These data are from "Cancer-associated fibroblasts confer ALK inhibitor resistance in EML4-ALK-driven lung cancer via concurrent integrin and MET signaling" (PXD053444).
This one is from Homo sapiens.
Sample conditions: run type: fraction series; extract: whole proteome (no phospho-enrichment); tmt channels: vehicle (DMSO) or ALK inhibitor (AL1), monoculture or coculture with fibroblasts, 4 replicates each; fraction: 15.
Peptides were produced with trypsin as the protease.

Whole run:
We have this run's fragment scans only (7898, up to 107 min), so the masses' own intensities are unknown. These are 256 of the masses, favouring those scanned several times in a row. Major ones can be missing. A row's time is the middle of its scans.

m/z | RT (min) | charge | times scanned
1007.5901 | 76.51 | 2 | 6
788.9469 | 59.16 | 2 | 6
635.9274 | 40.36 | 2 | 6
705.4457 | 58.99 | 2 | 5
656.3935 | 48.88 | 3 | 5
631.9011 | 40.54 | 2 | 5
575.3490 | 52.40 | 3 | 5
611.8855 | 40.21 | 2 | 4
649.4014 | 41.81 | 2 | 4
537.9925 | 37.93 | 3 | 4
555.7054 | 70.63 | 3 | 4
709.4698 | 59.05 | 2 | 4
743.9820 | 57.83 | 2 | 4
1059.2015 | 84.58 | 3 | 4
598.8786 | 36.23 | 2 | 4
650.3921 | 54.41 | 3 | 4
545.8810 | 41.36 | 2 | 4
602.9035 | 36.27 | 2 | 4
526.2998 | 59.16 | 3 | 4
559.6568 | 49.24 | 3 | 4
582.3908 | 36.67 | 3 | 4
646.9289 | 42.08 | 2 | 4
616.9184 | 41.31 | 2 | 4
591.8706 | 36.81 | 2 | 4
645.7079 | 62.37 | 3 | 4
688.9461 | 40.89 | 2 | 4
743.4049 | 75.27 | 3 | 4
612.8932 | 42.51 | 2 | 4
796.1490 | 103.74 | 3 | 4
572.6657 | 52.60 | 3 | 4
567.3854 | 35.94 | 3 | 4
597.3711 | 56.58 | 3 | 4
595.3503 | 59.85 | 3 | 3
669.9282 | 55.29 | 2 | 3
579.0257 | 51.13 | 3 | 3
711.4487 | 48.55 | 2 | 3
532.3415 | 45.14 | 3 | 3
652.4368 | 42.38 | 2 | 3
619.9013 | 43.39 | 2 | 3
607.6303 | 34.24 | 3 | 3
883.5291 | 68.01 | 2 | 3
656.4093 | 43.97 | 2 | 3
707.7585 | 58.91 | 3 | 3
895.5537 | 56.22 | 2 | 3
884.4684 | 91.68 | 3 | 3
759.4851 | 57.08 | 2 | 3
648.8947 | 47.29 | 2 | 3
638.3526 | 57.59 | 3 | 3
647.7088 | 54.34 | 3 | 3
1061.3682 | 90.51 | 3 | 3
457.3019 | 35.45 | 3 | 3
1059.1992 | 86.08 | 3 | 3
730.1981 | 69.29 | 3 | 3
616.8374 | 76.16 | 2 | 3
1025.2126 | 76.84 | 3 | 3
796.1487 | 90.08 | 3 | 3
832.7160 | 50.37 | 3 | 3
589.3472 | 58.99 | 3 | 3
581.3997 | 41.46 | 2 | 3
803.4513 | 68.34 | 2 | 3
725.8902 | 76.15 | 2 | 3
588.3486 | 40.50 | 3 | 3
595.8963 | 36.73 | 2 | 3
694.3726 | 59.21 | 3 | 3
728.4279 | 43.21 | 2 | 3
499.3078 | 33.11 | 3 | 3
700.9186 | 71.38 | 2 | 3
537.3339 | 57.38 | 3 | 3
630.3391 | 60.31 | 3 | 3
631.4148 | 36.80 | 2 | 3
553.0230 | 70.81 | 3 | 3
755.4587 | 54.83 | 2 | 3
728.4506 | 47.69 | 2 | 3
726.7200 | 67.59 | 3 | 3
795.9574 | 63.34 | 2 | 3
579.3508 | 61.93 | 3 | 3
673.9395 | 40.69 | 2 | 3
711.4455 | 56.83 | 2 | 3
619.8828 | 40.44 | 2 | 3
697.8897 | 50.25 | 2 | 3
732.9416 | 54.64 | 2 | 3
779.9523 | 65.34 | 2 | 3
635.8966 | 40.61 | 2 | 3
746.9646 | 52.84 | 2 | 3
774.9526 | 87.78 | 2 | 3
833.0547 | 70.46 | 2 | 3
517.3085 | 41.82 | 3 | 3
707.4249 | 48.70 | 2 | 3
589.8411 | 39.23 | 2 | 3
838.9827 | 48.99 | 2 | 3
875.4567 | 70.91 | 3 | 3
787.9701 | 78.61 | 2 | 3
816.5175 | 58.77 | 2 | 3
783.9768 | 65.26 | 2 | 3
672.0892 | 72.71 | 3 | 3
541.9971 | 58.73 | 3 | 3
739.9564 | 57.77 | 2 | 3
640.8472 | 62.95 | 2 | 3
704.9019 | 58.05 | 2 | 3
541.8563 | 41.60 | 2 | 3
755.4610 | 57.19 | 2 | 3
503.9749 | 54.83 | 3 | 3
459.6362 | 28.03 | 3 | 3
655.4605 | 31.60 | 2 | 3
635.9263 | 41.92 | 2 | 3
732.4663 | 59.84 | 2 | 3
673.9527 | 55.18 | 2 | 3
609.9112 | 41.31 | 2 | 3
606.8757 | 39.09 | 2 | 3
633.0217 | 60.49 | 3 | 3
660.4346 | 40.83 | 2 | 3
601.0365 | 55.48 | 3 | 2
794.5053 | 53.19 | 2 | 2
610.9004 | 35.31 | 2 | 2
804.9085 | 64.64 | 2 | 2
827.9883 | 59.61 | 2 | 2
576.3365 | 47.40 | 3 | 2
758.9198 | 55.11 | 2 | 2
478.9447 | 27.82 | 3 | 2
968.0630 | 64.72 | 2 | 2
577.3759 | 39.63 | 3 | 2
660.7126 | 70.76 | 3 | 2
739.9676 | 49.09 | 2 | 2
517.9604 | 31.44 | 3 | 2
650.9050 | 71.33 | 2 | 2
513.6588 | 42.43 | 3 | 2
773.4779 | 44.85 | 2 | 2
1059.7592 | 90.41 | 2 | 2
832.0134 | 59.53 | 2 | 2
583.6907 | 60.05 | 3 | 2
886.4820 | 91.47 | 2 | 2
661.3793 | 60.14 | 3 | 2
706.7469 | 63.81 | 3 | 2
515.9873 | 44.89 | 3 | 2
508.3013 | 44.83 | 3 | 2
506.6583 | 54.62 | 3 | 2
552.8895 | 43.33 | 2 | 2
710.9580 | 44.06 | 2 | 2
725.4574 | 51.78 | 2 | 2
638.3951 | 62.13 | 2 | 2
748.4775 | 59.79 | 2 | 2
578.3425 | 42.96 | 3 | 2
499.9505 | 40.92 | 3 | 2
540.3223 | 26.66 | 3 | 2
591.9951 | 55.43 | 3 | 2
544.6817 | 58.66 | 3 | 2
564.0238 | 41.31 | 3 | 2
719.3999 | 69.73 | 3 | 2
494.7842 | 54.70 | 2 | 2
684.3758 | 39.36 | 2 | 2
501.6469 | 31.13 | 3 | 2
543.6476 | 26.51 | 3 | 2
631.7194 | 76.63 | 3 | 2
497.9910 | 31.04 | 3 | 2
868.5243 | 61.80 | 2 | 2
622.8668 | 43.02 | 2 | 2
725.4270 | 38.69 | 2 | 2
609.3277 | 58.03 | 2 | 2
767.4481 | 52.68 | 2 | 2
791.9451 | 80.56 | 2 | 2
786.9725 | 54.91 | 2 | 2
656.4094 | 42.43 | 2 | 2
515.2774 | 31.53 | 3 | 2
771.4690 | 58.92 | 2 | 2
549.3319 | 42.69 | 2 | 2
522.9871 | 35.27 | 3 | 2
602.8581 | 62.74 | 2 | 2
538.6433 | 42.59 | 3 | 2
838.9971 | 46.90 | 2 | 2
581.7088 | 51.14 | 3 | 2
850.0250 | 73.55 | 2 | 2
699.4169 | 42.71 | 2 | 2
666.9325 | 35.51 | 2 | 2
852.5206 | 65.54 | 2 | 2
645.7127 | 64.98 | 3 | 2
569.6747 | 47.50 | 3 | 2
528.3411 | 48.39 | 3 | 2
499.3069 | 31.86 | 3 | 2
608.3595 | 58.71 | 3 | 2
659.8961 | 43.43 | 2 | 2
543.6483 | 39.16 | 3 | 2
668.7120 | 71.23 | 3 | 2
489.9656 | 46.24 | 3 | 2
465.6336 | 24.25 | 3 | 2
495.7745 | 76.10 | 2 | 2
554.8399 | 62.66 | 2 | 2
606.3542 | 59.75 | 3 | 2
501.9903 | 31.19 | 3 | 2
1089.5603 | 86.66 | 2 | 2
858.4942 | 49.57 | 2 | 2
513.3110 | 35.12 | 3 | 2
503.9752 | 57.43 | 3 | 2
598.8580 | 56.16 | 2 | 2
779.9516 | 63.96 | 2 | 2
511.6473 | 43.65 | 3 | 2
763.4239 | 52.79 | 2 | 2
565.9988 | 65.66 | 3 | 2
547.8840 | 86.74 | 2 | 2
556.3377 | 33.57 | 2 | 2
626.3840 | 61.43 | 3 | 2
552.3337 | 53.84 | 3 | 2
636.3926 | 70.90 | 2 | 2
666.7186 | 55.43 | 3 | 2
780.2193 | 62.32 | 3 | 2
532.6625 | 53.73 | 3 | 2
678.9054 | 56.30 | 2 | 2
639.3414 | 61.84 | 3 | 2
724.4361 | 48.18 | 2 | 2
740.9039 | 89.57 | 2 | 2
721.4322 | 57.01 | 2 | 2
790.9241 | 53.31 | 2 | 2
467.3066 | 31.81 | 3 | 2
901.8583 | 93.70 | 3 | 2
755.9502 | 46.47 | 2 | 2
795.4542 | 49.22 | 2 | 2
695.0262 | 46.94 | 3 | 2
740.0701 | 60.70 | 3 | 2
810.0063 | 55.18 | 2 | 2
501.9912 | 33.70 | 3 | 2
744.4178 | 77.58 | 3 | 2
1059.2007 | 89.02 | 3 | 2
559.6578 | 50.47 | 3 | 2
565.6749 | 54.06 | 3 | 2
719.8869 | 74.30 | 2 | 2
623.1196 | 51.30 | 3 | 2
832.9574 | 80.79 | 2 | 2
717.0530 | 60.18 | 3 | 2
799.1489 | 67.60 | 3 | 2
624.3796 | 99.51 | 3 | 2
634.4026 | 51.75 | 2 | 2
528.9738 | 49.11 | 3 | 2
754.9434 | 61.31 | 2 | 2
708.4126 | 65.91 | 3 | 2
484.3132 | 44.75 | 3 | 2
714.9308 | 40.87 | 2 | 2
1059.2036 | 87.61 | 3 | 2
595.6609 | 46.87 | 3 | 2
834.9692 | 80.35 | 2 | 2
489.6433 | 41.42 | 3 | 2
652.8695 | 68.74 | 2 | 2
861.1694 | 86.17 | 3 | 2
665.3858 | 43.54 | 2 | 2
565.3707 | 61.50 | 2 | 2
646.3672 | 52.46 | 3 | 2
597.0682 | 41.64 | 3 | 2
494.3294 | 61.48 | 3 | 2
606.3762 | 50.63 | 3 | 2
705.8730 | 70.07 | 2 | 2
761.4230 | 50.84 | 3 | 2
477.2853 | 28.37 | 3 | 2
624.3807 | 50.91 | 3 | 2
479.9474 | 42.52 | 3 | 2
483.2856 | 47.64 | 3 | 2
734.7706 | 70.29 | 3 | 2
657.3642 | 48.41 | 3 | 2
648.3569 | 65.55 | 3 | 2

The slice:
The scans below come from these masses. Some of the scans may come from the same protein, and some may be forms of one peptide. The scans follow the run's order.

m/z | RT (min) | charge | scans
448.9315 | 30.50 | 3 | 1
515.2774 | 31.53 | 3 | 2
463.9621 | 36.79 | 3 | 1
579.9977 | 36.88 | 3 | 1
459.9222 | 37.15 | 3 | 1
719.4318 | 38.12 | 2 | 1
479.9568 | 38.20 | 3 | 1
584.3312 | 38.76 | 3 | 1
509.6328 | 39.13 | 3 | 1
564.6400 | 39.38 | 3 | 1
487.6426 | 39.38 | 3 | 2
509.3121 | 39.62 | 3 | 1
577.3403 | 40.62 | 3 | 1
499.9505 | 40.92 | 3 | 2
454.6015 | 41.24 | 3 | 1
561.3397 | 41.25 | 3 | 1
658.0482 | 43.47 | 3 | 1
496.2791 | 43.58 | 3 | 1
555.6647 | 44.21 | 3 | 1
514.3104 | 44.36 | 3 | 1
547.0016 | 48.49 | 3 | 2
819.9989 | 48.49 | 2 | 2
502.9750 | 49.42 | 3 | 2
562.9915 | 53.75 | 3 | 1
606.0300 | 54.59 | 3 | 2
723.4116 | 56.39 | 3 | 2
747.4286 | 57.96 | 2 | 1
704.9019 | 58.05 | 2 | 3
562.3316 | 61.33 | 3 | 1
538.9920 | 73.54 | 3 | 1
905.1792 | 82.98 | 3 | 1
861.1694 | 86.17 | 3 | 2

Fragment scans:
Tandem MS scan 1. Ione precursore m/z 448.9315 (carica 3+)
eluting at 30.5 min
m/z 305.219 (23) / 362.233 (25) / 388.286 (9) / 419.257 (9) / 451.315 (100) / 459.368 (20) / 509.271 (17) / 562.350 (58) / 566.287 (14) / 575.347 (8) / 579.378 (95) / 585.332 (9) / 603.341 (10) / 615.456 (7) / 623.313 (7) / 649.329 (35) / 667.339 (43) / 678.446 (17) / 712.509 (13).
ID: (+304.21)-GM(+15.99)GTVQK(+304.21) (99%)
Peak identities:
* 451.315 = y1
* 579.378 = y2
* 678.446 = y3
* 362.233 = b1
* 509.271 = b2
* 566.287 = b3
* 667.339 = b4
* 562.350 = y2-17
* 603.341 = b4-64
* 649.329 = b4-18

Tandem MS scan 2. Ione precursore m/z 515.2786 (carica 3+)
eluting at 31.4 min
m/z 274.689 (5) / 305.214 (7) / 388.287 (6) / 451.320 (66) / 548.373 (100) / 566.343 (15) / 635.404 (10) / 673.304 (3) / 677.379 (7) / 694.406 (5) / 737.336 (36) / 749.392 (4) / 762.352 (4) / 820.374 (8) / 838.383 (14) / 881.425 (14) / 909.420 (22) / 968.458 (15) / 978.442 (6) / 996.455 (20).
ID: FFRNGDTASPK(+304.21) (99%)
Peak identities:
* 451.320 = y1
* 548.373 = y2
* 274.689 = y2^2
* 635.404 = y3
* 737.336 = b6
* 838.383 = b7
* 909.420 = b8
* 996.455 = b9
* 820.374 = b7-18
* 978.442 = b9-18
* 881.425 = a8
* 968.458 = a9
* 305.214 = cleaved tag

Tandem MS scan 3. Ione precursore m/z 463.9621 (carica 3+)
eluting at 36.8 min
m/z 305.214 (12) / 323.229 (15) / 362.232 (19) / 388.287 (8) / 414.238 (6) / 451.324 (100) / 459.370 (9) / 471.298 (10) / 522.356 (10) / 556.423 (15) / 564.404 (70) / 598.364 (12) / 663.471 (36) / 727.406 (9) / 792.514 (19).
ID: (+304.21)-GHVEVLK(+304.21) (99%)
Peak identities:
* 451.324 = y1
* 564.404 = y2
* 663.471 = y3
* 792.514 = y4
* 362.232 = b1
* 598.364 = b3
* 727.406 = b4
* 471.298 = a2
* 305.214 = cleaved tag

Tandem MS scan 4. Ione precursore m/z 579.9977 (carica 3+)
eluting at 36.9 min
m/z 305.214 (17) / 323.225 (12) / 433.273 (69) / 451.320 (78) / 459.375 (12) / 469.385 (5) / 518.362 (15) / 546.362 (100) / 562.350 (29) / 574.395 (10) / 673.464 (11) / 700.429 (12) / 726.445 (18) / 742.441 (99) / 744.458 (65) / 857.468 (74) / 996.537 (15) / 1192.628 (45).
ID: (+304.21)-QIPTHDYQK(+304.21) (99%)
Peak identities:
* 451.320 = y1
* 742.441 = y3
* 857.468 = y4
* 1192.628 = y7
* 433.273 = b1
* 546.362 = b2
* 744.458 = b4
* 996.537 = b6
* 562.350 = y2-17
* 726.445 = b4-18
* 518.362 = a2
* 305.214 = cleaved tag

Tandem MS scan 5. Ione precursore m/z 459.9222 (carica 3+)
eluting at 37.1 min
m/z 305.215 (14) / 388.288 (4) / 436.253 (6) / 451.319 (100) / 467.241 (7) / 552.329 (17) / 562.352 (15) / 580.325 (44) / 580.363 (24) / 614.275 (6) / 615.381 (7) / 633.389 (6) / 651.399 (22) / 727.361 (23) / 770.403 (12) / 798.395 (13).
ID: FRYLM(+15.99)AEK(+304.21) (99%)
Peak identities:
* 451.319 = y1
* 580.363 = y2
* 651.399 = y3
* 467.241 = b3
* 580.325 = b4
* 727.361 = b5
* 798.395 = b6
* 562.352 = y2-18
* 633.389 = y3-18
* 552.329 = a4
* 770.403 = a6
* 305.215 = cleaved tag

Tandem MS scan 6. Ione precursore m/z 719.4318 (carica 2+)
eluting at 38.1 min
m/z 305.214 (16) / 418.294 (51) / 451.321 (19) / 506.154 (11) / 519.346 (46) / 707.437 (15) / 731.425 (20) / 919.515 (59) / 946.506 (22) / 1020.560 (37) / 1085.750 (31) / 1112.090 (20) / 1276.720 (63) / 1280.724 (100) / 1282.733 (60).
ID: (+304.21)-ITPDQQK(+304.21) (98%)
Peak identities:
* 451.321 = y1
* 707.437 = y3
* 919.515 = y5
* 1020.560 = y6
* 418.294 = b1
* 519.346 = b2
* 731.425 = b4
* 305.214 = cleaved tag

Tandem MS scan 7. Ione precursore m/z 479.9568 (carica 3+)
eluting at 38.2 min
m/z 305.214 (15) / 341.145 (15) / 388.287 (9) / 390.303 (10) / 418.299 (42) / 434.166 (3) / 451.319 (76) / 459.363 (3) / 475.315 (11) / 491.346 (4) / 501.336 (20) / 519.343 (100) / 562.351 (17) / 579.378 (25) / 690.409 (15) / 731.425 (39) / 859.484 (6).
Same neutral mass as scan 6, at another charge and at about the same time. Recurring here: that scan's b1, b2, b4 and y1.
ID: (+304.21)-ITPDQQK(+304.21) (99%)
Peak identities:
* 451.319 = y1
* 579.378 = y2
* 418.299 = b1
* 519.343 = b2
* 731.425 = b4
* 859.484 = b5
* 562.351 = y2-17
* 690.409 = y3-17
* 501.336 = b2-18
* 390.303 = a1
* 491.346 = a2
* 341.145 = int PDQ
* 305.214 = cleaved tag

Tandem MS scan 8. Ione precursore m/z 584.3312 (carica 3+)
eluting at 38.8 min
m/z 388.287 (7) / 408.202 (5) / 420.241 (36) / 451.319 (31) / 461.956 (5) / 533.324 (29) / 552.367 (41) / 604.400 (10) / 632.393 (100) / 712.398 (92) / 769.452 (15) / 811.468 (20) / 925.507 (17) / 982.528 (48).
ID: (+304.21)-DLVHGNVC(+57.02)TK(+304.21) (99%)
Peak identities:
* 451.319 = y1
* 552.367 = y2
* 712.398 = y3
* 811.468 = y4
* 925.507 = y5
* 982.528 = y6
* 420.241 = b1
* 533.324 = b2
* 632.393 = b3
* 769.452 = b4
* 604.400 = a3

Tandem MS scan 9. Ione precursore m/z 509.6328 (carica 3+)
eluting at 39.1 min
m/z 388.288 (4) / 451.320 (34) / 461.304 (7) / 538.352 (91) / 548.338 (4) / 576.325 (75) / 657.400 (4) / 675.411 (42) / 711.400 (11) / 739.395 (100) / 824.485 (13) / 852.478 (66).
ID: (+304.21)-GVDYIHSK(+304.21) (99%)
Peak identities:
* 451.320 = y1
* 538.352 = y2
* 675.411 = y3
* 461.304 = b2
* 576.325 = b3
* 739.395 = b4
* 852.478 = b5
* 657.400 = y3-18
* 548.338 = a3
* 711.400 = a4
* 824.485 = a5

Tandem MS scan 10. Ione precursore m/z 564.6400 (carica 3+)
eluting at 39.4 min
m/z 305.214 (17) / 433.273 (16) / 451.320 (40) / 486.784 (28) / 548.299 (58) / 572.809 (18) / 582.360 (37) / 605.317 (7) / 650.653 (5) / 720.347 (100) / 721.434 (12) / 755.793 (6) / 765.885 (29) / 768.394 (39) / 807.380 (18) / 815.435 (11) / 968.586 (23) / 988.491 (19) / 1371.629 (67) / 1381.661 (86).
ID: (+304.21)-QDGDSFRMK(+304.21) (99%)
Peak identities:
* 451.320 = y1
* 582.360 = y2
* 486.784 = y5^2
* 572.809 = y7^2
* 433.273 = b1
* 548.299 = b2
* 605.317 = b3
* 720.347 = b4
* 807.380 = b5
* 721.434 = y3-17
* 305.214 = cleaved tag

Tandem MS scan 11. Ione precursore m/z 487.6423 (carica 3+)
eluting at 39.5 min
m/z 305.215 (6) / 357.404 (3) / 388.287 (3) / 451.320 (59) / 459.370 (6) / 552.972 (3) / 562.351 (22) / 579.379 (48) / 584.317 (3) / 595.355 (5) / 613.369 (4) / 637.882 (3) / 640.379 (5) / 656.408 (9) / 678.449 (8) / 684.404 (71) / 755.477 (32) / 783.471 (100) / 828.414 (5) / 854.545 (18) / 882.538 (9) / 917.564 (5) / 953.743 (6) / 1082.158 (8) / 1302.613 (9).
ID: IRELTAVVQK(+304.21) (99%)
Peak identities:
* 451.320 = y1
* 579.379 = y2
* 678.449 = y3
* 613.369 = b5
* 684.404 = b6
* 783.471 = b7
* 882.538 = b8
* 562.351 = y2-17
* 595.355 = b5-18
* 656.408 = a6
* 755.477 = a7
* 854.545 = a8
* 305.215 = cleaved tag

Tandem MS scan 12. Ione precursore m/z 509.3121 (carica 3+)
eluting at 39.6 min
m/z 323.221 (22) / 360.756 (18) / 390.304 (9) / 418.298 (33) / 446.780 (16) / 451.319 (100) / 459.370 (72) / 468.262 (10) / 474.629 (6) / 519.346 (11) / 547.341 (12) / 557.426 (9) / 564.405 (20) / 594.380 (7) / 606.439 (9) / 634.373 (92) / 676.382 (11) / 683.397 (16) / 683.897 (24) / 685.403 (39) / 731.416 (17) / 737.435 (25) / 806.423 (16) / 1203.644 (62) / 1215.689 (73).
ID: (+304.21)-ITDGDRLK(+304.21) (95%)
Peak identities:
* 451.319 = y1
* 564.405 = y2
* 360.756 = y3^2
* 446.780 = y5^2
* 418.298 = b1
* 519.346 = b2
* 634.373 = b3
* 806.423 = b5
* 390.304 = a1

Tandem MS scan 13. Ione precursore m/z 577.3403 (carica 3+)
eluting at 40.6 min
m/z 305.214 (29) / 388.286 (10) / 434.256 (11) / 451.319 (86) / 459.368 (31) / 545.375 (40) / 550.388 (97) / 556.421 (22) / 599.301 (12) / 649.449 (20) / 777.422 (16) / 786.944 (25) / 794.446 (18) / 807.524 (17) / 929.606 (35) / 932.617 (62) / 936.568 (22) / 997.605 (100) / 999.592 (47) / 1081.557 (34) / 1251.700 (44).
ID: (+304.21)-RFADEGTVVK(+304.21) (99%)
Peak identities:
* 451.319 = y1
* 550.388 = y2
* 649.449 = y3
* 807.524 = y5
* 936.568 = y6
* 794.446 = b4
* 1081.557 = b7
* 777.422 = b4-17
* 305.214 = cleaved tag

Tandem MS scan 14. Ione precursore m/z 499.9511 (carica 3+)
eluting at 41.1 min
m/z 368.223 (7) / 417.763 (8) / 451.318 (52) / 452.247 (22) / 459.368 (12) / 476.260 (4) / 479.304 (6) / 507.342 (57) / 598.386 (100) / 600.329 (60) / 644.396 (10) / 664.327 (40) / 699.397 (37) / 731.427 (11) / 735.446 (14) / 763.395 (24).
ID: (+304.21)-M(+15.99)PDVHFK(+304.21) (99%)
Peak identities:
* 451.318 = y1
* 598.386 = y2
* 735.446 = y3
* 368.223 = y3^2
* 417.763 = y4^2
* 452.247 = b1
* 664.327 = b3
* 763.395 = b4
* 600.329 = b3-64
* 699.397 = b4-64

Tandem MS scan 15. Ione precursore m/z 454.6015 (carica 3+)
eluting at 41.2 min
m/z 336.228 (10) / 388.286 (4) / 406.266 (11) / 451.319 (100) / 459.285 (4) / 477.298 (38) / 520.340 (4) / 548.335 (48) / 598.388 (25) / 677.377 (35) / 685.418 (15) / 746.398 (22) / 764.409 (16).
ID: (+304.21)-TAAESFK(+304.21) (99%)
Peak identities:
* 451.319 = y1
* 598.388 = y2
* 685.418 = y3
* 477.298 = b2
* 548.335 = b3
* 677.377 = b4
* 764.409 = b5
* 459.285 = b2-18
* 746.398 = b5-18
* 520.340 = a3

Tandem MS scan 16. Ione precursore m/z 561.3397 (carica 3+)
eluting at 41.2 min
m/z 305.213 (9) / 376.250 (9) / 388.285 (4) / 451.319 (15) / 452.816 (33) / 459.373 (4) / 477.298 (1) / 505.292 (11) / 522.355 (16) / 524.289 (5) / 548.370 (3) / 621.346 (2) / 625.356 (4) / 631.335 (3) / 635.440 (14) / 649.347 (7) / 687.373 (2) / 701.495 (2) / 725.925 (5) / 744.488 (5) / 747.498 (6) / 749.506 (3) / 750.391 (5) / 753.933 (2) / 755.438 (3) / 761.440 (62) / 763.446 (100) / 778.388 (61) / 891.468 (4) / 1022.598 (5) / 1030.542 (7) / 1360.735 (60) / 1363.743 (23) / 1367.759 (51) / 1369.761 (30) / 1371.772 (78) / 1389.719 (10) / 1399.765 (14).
ID: (+304.21)-AEGSEIRLAK(+304.21) (99%)
Peak identities:
* 451.319 = y1
* 522.355 = y2
* 635.440 = y3
* 452.816 = y5^2
* 376.250 = b1
* 505.292 = b2
* 649.347 = b4
* 778.388 = b5
* 891.468 = b6
* 524.289 = b7^2
* 631.335 = b4-18
* 1030.542 = b7-17
* 477.298 = a2
* 750.391 = a5
* 305.213 = cleaved tag

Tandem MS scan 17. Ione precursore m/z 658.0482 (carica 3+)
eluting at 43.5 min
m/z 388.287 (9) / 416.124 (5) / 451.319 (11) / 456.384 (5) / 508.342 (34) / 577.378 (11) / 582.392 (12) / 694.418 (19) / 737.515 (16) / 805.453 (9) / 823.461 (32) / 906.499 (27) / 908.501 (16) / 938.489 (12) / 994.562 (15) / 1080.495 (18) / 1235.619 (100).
ID: (+304.21)-K(+304.21)PAEDEWGK(+304.21) (99%)
Peak identities:
* 451.319 = y1
* 508.342 = y2
* 694.418 = y3
* 823.461 = y4
* 938.489 = y5
* 1235.619 = y8
* 737.515 = b1
* 805.453 = y4-18

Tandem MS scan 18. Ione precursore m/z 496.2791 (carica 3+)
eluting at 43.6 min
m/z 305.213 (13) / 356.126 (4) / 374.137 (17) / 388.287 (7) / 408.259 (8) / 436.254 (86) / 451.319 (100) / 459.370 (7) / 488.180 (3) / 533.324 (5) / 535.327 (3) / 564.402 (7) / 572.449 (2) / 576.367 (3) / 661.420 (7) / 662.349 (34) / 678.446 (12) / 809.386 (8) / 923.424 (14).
ID: (+304.21)-MPEM(+15.99)NIK(+304.21) (99%)
Peak identities:
* 451.319 = y1
* 564.402 = y2
* 678.446 = y3
* 436.254 = b1
* 662.349 = b3
* 809.386 = b4
* 923.424 = b5
* 661.420 = y3-17
* 408.259 = a1
* 356.126 = int PEM(+15.99)-18
* 374.137 = int PEM(+15.99)
* 488.180 = int PEM(+15.99)N
* 305.213 = cleaved tag

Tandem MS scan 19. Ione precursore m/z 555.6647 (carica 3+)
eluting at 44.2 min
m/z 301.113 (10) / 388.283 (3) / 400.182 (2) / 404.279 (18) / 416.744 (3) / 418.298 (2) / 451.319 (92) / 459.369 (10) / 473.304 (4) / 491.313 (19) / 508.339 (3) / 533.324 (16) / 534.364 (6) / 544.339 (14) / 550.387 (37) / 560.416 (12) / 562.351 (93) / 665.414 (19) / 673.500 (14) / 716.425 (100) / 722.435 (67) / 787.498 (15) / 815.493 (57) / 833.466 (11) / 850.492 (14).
ID: (+304.21)-VSAPGVQGDVK(+304.21) (99%)
Peak identities:
* 451.319 = y1
* 550.387 = y2
* 665.414 = y3
* 722.435 = y4
* 850.492 = y5
* 404.279 = b1
* 491.313 = b2
* 562.351 = b3
* 716.425 = b5
* 815.493 = b6
* 833.466 = y5-17
* 416.744 = y5-18^2
* 473.304 = b2-18
* 544.339 = b3-18
* 787.498 = a6
* 301.113 = int QGD
* 400.182 = int VQGD

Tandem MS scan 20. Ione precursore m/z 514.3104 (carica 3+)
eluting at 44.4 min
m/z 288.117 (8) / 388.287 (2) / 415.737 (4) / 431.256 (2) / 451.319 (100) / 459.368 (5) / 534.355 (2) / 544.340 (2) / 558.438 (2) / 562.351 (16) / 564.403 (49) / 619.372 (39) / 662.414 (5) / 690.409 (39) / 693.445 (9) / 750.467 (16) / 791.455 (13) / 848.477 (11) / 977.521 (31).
ID: (+304.21)-GSLGATGEIK(+304.21) (99%)
Peak identities:
* 451.319 = y1
* 564.403 = y2
* 693.445 = y3
* 750.467 = y4
* 562.351 = b3
* 619.372 = b4
* 690.409 = b5
* 791.455 = b6
* 848.477 = b7
* 977.521 = b8
* 431.256 = b2-18
* 544.340 = b3-18
* 534.355 = a3
* 662.414 = a5
* 288.117 = int TGE

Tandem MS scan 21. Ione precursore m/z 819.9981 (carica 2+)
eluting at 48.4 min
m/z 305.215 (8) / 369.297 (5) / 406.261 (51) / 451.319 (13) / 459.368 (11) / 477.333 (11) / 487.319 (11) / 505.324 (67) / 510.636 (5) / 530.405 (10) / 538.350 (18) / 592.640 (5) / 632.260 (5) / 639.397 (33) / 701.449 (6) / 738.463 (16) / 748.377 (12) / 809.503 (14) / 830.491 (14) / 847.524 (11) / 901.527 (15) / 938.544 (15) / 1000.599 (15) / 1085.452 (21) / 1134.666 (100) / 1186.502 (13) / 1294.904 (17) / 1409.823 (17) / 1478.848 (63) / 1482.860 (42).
ID: (+304.21)-TVPVEAVTSK(+304.21) (99%)
Peak identities:
* 451.319 = y1
* 538.350 = y2
* 639.397 = y3
* 738.463 = y4
* 809.503 = y5
* 938.544 = y6
* 1134.666 = y8
* 406.261 = b1
* 505.324 = b2
* 701.449 = b4
* 830.491 = b5
* 901.527 = b6
* 1000.599 = b7
* 487.319 = b2-18
* 477.333 = a2
* 305.215 = cleaved tag

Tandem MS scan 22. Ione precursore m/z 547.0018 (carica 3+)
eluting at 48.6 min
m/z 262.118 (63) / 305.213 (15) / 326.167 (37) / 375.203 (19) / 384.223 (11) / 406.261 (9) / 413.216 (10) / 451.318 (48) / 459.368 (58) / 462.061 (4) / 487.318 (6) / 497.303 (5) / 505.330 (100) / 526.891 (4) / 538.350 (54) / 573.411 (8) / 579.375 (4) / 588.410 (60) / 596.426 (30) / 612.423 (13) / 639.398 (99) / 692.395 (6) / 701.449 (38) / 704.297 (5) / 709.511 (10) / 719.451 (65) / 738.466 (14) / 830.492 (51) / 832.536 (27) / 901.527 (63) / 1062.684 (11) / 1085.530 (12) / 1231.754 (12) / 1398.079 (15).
The same neutral mass as scan 21, at another charge and at about the same time. Recurring here: scan 21's b2, b4, b5, b6, y1, y2, y3 and y4.
ID: (+304.21)-TVPVEAVTSK(+304.21) (99%)
Peak identities:
* 451.318 = y1
* 538.350 = y2
* 639.398 = y3
* 738.466 = y4
* 406.261 = b1
* 505.330 = b2
* 701.449 = b4
* 830.492 = b5
* 901.527 = b6
* 487.318 = b2-18
* 326.167 = int PVE
* 305.213 = cleaved tag

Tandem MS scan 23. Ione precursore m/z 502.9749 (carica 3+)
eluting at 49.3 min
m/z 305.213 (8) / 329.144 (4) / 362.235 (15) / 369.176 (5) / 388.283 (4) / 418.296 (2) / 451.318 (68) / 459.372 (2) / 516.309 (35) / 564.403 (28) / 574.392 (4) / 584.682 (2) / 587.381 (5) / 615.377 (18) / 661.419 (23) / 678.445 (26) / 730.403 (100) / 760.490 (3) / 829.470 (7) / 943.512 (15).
ID: (+304.21)-GPGVDVNLK(+304.21) (99%)
Peak identities:
* 451.318 = y1
* 564.403 = y2
* 678.445 = y3
* 362.235 = b1
* 516.309 = b3
* 615.377 = b4
* 730.403 = b5
* 829.470 = b6
* 943.512 = b7
* 661.419 = y3-17
* 760.490 = y4-17
* 587.381 = a4
* 329.144 = int DVN
* 369.176 = int PGVD
* 305.213 = cleaved tag

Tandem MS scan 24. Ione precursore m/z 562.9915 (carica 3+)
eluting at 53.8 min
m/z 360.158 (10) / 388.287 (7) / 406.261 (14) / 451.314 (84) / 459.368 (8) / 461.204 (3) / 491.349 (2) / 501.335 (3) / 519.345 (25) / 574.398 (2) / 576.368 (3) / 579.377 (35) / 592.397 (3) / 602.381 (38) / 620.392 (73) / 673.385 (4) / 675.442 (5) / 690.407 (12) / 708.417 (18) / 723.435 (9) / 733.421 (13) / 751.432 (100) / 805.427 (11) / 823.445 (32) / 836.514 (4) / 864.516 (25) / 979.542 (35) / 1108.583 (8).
ID: (+304.21)-TITMLDEQK(+304.21) (99%)
Peak identities:
* 451.314 = y1
* 579.377 = y2
* 708.417 = y3
* 823.445 = y4
* 406.261 = b1
* 519.345 = b2
* 620.392 = b3
* 751.432 = b4
* 864.516 = b5
* 979.542 = b6
* 1108.583 = b7
* 690.407 = y3-18
* 805.427 = y4-18
* 501.335 = b2-18
* 602.381 = b3-18
* 733.421 = b4-18
* 491.349 = a2
* 592.397 = a3
* 723.435 = a4
* 360.158 = int MLD
* 461.204 = int TMLD

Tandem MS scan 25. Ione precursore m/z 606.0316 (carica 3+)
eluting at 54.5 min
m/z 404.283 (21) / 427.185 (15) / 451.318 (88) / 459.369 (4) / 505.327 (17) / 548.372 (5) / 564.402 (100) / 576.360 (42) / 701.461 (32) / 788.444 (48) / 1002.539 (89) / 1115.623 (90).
ID: (+304.21)-VTAPDVDLHLK(+304.21) (99%)
Peak identities:
* 451.318 = y1
* 564.402 = y2
* 701.461 = y3
* 404.283 = b1
* 505.327 = b2
* 576.360 = b3
* 788.444 = b5
* 1002.539 = b7
* 1115.623 = b8
* 548.372 = a3

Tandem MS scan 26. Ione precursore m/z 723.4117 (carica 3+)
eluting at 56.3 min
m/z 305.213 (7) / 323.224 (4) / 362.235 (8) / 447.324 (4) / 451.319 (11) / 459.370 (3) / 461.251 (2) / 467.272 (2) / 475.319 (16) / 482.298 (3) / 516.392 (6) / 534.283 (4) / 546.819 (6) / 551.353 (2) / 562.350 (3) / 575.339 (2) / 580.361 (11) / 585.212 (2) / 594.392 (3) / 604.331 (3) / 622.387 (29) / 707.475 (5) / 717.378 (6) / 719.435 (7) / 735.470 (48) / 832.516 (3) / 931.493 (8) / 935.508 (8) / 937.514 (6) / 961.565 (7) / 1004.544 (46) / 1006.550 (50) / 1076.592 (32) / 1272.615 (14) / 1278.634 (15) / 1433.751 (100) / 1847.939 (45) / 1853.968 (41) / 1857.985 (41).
ID: (+304.21)-GLFLPEDENLREK(+304.21) (99%)
Peak identities:
* 451.319 = y1
* 580.361 = y2
* 482.298 = y5^2
* 546.819 = y6^2
* 604.331 = y7^2
* 1433.751 = y9
* 717.378 = y9^2
* 362.235 = b1
* 475.319 = b2
* 622.387 = b3
* 735.470 = b4
* 832.516 = b5
* 961.565 = b6
* 1076.592 = b7
* 562.350 = y2-18
* 719.435 = y3-17
* 447.324 = a2
* 594.392 = a3
* 707.475 = a4
* 585.212 = int PEDEN
* 305.213 = cleaved tag

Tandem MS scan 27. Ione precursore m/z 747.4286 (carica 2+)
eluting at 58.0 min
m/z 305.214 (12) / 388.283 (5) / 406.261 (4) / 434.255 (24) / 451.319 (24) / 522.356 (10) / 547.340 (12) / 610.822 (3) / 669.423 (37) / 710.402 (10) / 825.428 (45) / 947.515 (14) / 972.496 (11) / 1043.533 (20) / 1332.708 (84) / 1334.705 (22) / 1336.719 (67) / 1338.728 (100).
ID: (+304.21)-ELYDFAK(+304.21) (99%)
Peak identities:
* 451.319 = y1
* 522.356 = y2
* 669.423 = y3
* 947.515 = y5
* 434.255 = b1
* 547.340 = b2
* 710.402 = b3
* 825.428 = b4
* 972.496 = b5
* 1043.533 = b6
* 406.261 = a1
* 305.214 = cleaved tag

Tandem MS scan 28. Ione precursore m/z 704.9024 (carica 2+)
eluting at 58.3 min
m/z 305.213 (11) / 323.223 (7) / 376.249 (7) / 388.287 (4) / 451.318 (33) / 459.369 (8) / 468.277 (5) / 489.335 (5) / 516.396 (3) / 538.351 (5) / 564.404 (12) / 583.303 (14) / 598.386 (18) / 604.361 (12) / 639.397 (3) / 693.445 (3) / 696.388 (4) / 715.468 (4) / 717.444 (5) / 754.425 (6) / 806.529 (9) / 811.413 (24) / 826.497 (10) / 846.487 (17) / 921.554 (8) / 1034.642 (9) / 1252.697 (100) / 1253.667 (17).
ID: no confident match
Part of the spectrum fits: (+304.21)-AIDLEIK(+304.21) (2+), giving y1 451.318, b2 489.335, y2 564.404, b3 604.361, y3 693.445, b4 717.444, y4 806.529, b5 846.487, y5 921.554, y6 1034.642

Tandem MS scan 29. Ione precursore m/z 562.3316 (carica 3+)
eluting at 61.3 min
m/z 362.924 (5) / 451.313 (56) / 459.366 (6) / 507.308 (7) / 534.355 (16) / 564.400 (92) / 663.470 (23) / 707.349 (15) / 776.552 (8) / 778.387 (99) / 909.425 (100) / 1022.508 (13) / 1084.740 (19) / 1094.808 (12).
ID: (+304.21)-DGTEAMLVLK(+304.21) (99%)
Peak identities:
* 451.313 = y1
* 564.400 = y2
* 663.470 = y3
* 776.552 = y4
* 707.349 = b4
* 778.387 = b5
* 909.425 = b6
* 1022.508 = b7

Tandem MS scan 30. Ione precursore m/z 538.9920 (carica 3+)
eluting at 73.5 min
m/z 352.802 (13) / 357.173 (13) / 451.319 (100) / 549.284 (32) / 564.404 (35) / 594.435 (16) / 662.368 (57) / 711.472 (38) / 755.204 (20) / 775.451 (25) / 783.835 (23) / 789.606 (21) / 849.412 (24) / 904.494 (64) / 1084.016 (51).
ID: (+304.21)-EDILEFIK(+304.21) (99%)
Peak identities:
* 451.319 = y1
* 564.404 = y2
* 711.472 = y3
* 549.284 = b2
* 662.368 = b3
* 775.451 = b4
* 904.494 = b5

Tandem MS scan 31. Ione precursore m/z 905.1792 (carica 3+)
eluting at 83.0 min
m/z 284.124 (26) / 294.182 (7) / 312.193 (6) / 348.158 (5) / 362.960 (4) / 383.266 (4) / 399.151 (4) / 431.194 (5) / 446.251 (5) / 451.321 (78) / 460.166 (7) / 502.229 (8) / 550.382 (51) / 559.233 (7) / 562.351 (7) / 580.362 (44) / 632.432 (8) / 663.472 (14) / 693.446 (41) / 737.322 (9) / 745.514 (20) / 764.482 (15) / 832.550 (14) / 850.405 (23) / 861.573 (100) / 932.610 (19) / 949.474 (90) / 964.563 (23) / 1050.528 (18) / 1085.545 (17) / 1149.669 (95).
ID: (+304.21)-TILLSTTDPADFAVAEALEK(+304.21) (90%)
Peak identities:
* 451.321 = y1
* 580.362 = y2
* 693.446 = y3
* 764.482 = y4
* 964.563 = y6
* 632.432 = b3
* 745.514 = b4
* 832.550 = b5
* 1149.669 = b8
* 562.351 = y2-18
* 284.124 = int DPA
* 399.151 = int DPAD
* 431.194 = int PADF
* 502.229 = int PADFA

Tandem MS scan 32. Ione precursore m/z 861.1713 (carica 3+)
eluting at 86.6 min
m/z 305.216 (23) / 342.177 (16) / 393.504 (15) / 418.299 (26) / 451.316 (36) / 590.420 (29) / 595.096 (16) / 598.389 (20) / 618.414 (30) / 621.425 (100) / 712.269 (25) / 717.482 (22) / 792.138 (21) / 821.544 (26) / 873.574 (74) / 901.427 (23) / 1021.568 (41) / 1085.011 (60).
ID: (+304.21)-ITVVGVGQVGMAC(+57.02)AISILGK(+304.21) (90%)
Peak identities:
* 451.316 = y1
* 621.425 = y3
* 821.544 = y5
* 418.299 = b1
* 618.414 = b3
* 717.482 = b4
* 873.574 = b6
* 590.420 = a3
* 342.177 = int GVGQ
* 305.216 = cleaved tag

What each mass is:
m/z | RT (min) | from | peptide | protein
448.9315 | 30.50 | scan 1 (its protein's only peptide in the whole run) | (+304.21)-GM(+15.99)GTVQK(+304.21) | RPL21 (rests on one peptide)
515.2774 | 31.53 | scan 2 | FFRNGDTASPK(+304.21) | P4HB
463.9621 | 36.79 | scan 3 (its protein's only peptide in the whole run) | (+304.21)-GHVEVLK(+304.21) | RNASEL (rests on one peptide)
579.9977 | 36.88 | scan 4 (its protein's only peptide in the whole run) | (+304.21)-QIPTHDYQK(+304.21) | RNF167 (rests on one peptide)
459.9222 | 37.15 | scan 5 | FRYLM(+15.99)AEK(+304.21) | LDHB
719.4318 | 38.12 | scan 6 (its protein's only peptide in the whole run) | (+304.21)-ITPDQQK(+304.21) | RAB8A (rests on one peptide)
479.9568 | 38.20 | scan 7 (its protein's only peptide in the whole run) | (+304.21)-ITPDQQK(+304.21) | RAB8A (rests on one peptide)
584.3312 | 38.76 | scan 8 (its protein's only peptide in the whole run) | (+304.21)-DLVHGNVC(+57.02)TK(+304.21) | JAK1 (rests on one peptide)
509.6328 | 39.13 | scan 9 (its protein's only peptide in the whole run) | (+304.21)-GVDYIHSK(+304.21) | EIF2AK2 (rests on one peptide)
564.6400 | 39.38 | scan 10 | (+304.21)-QDGDSFRMK(+304.21) | DYNC1H1
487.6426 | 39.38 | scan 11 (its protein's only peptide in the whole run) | IRELTAVVQK(+304.21) | RPS3 (rests on one peptide)
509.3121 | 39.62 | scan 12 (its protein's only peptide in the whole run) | (+304.21)-ITDGDRLK(+304.21) | SACS (rests on one peptide)
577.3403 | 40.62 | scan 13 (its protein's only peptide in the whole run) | (+304.21)-RFADEGTVVK(+304.21) | UBR7 (rests on one peptide)
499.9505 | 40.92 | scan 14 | (+304.21)-M(+15.99)PDVHFK(+304.21) | AHNAK
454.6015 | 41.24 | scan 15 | (+304.21)-TAAESFK(+304.21) | P4HB
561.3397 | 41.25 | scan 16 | (+304.21)-AEGSEIRLAK(+304.21) | P4HB
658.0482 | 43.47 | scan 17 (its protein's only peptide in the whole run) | (+304.21)-K(+304.21)PAEDEWGK(+304.21) | FTL (rests on one peptide)
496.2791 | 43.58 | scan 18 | (+304.21)-MPEM(+15.99)NIK(+304.21) | AHNAK
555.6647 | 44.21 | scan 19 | (+304.21)-VSAPGVQGDVK(+304.21) | AHNAK
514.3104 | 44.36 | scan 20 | (+304.21)-GSLGATGEIK(+304.21) | AHNAK
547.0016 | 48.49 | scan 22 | (+304.21)-TVPVEAVTSK(+304.21) | CTTN
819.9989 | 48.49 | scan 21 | (+304.21)-TVPVEAVTSK(+304.21) | CTTN
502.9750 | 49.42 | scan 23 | (+304.21)-GPGVDVNLK(+304.21) | AHNAK
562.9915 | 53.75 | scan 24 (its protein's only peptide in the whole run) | (+304.21)-TITMLDEQK(+304.21) | SNAP23 (rests on one peptide)
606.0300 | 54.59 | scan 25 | (+304.21)-VTAPDVDLHLK(+304.21) | AHNAK
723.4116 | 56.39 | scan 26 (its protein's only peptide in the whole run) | (+304.21)-GLFLPEDENLREK(+304.21) | ASPH (rests on one peptide)
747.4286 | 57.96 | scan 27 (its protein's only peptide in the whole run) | (+304.21)-ELYDFAK(+304.21) | CRTAP (rests on one peptide)
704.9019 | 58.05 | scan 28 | unlabelled | -
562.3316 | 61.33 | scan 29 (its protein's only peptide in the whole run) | (+304.21)-DGTEAMLVLK(+304.21) | PIGU (rests on one peptide)
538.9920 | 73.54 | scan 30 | (+304.21)-EDILEFIK(+304.21) | CUL5
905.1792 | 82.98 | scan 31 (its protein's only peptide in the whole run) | (+304.21)-TILLSTTDPADFAVAEALEK(+304.21) | AFDN (rests on one peptide)
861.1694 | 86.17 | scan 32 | (+304.21)-ITVVGVGQVGMAC(+57.02)AISILGK(+304.21) | LDHB

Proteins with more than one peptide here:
- Scans 2, 15 and 16: 3 peptides of Protein disulfide-isomerase (P4HB, P07237). These scans cover residues 72-81, 104-114 and 277-283 of its 508 residues.
- Scans 5 and 32: 2 peptides of L-lactate dehydrogenase B chain (LDHB, P07195). These scans cover residues 24-43 and 171-178 of its 334 residues.
- Scans 14, 18, 19, 20, 23 and 25: 6 peptides of Neuroblast differentiation-associated protein AHNAK (AHNAK, Q09666). These scans cover residues 520-530, 808-814, 4509-4515, 4916-4926, 5435-5443 and 5463-5472 of its 5890 residues.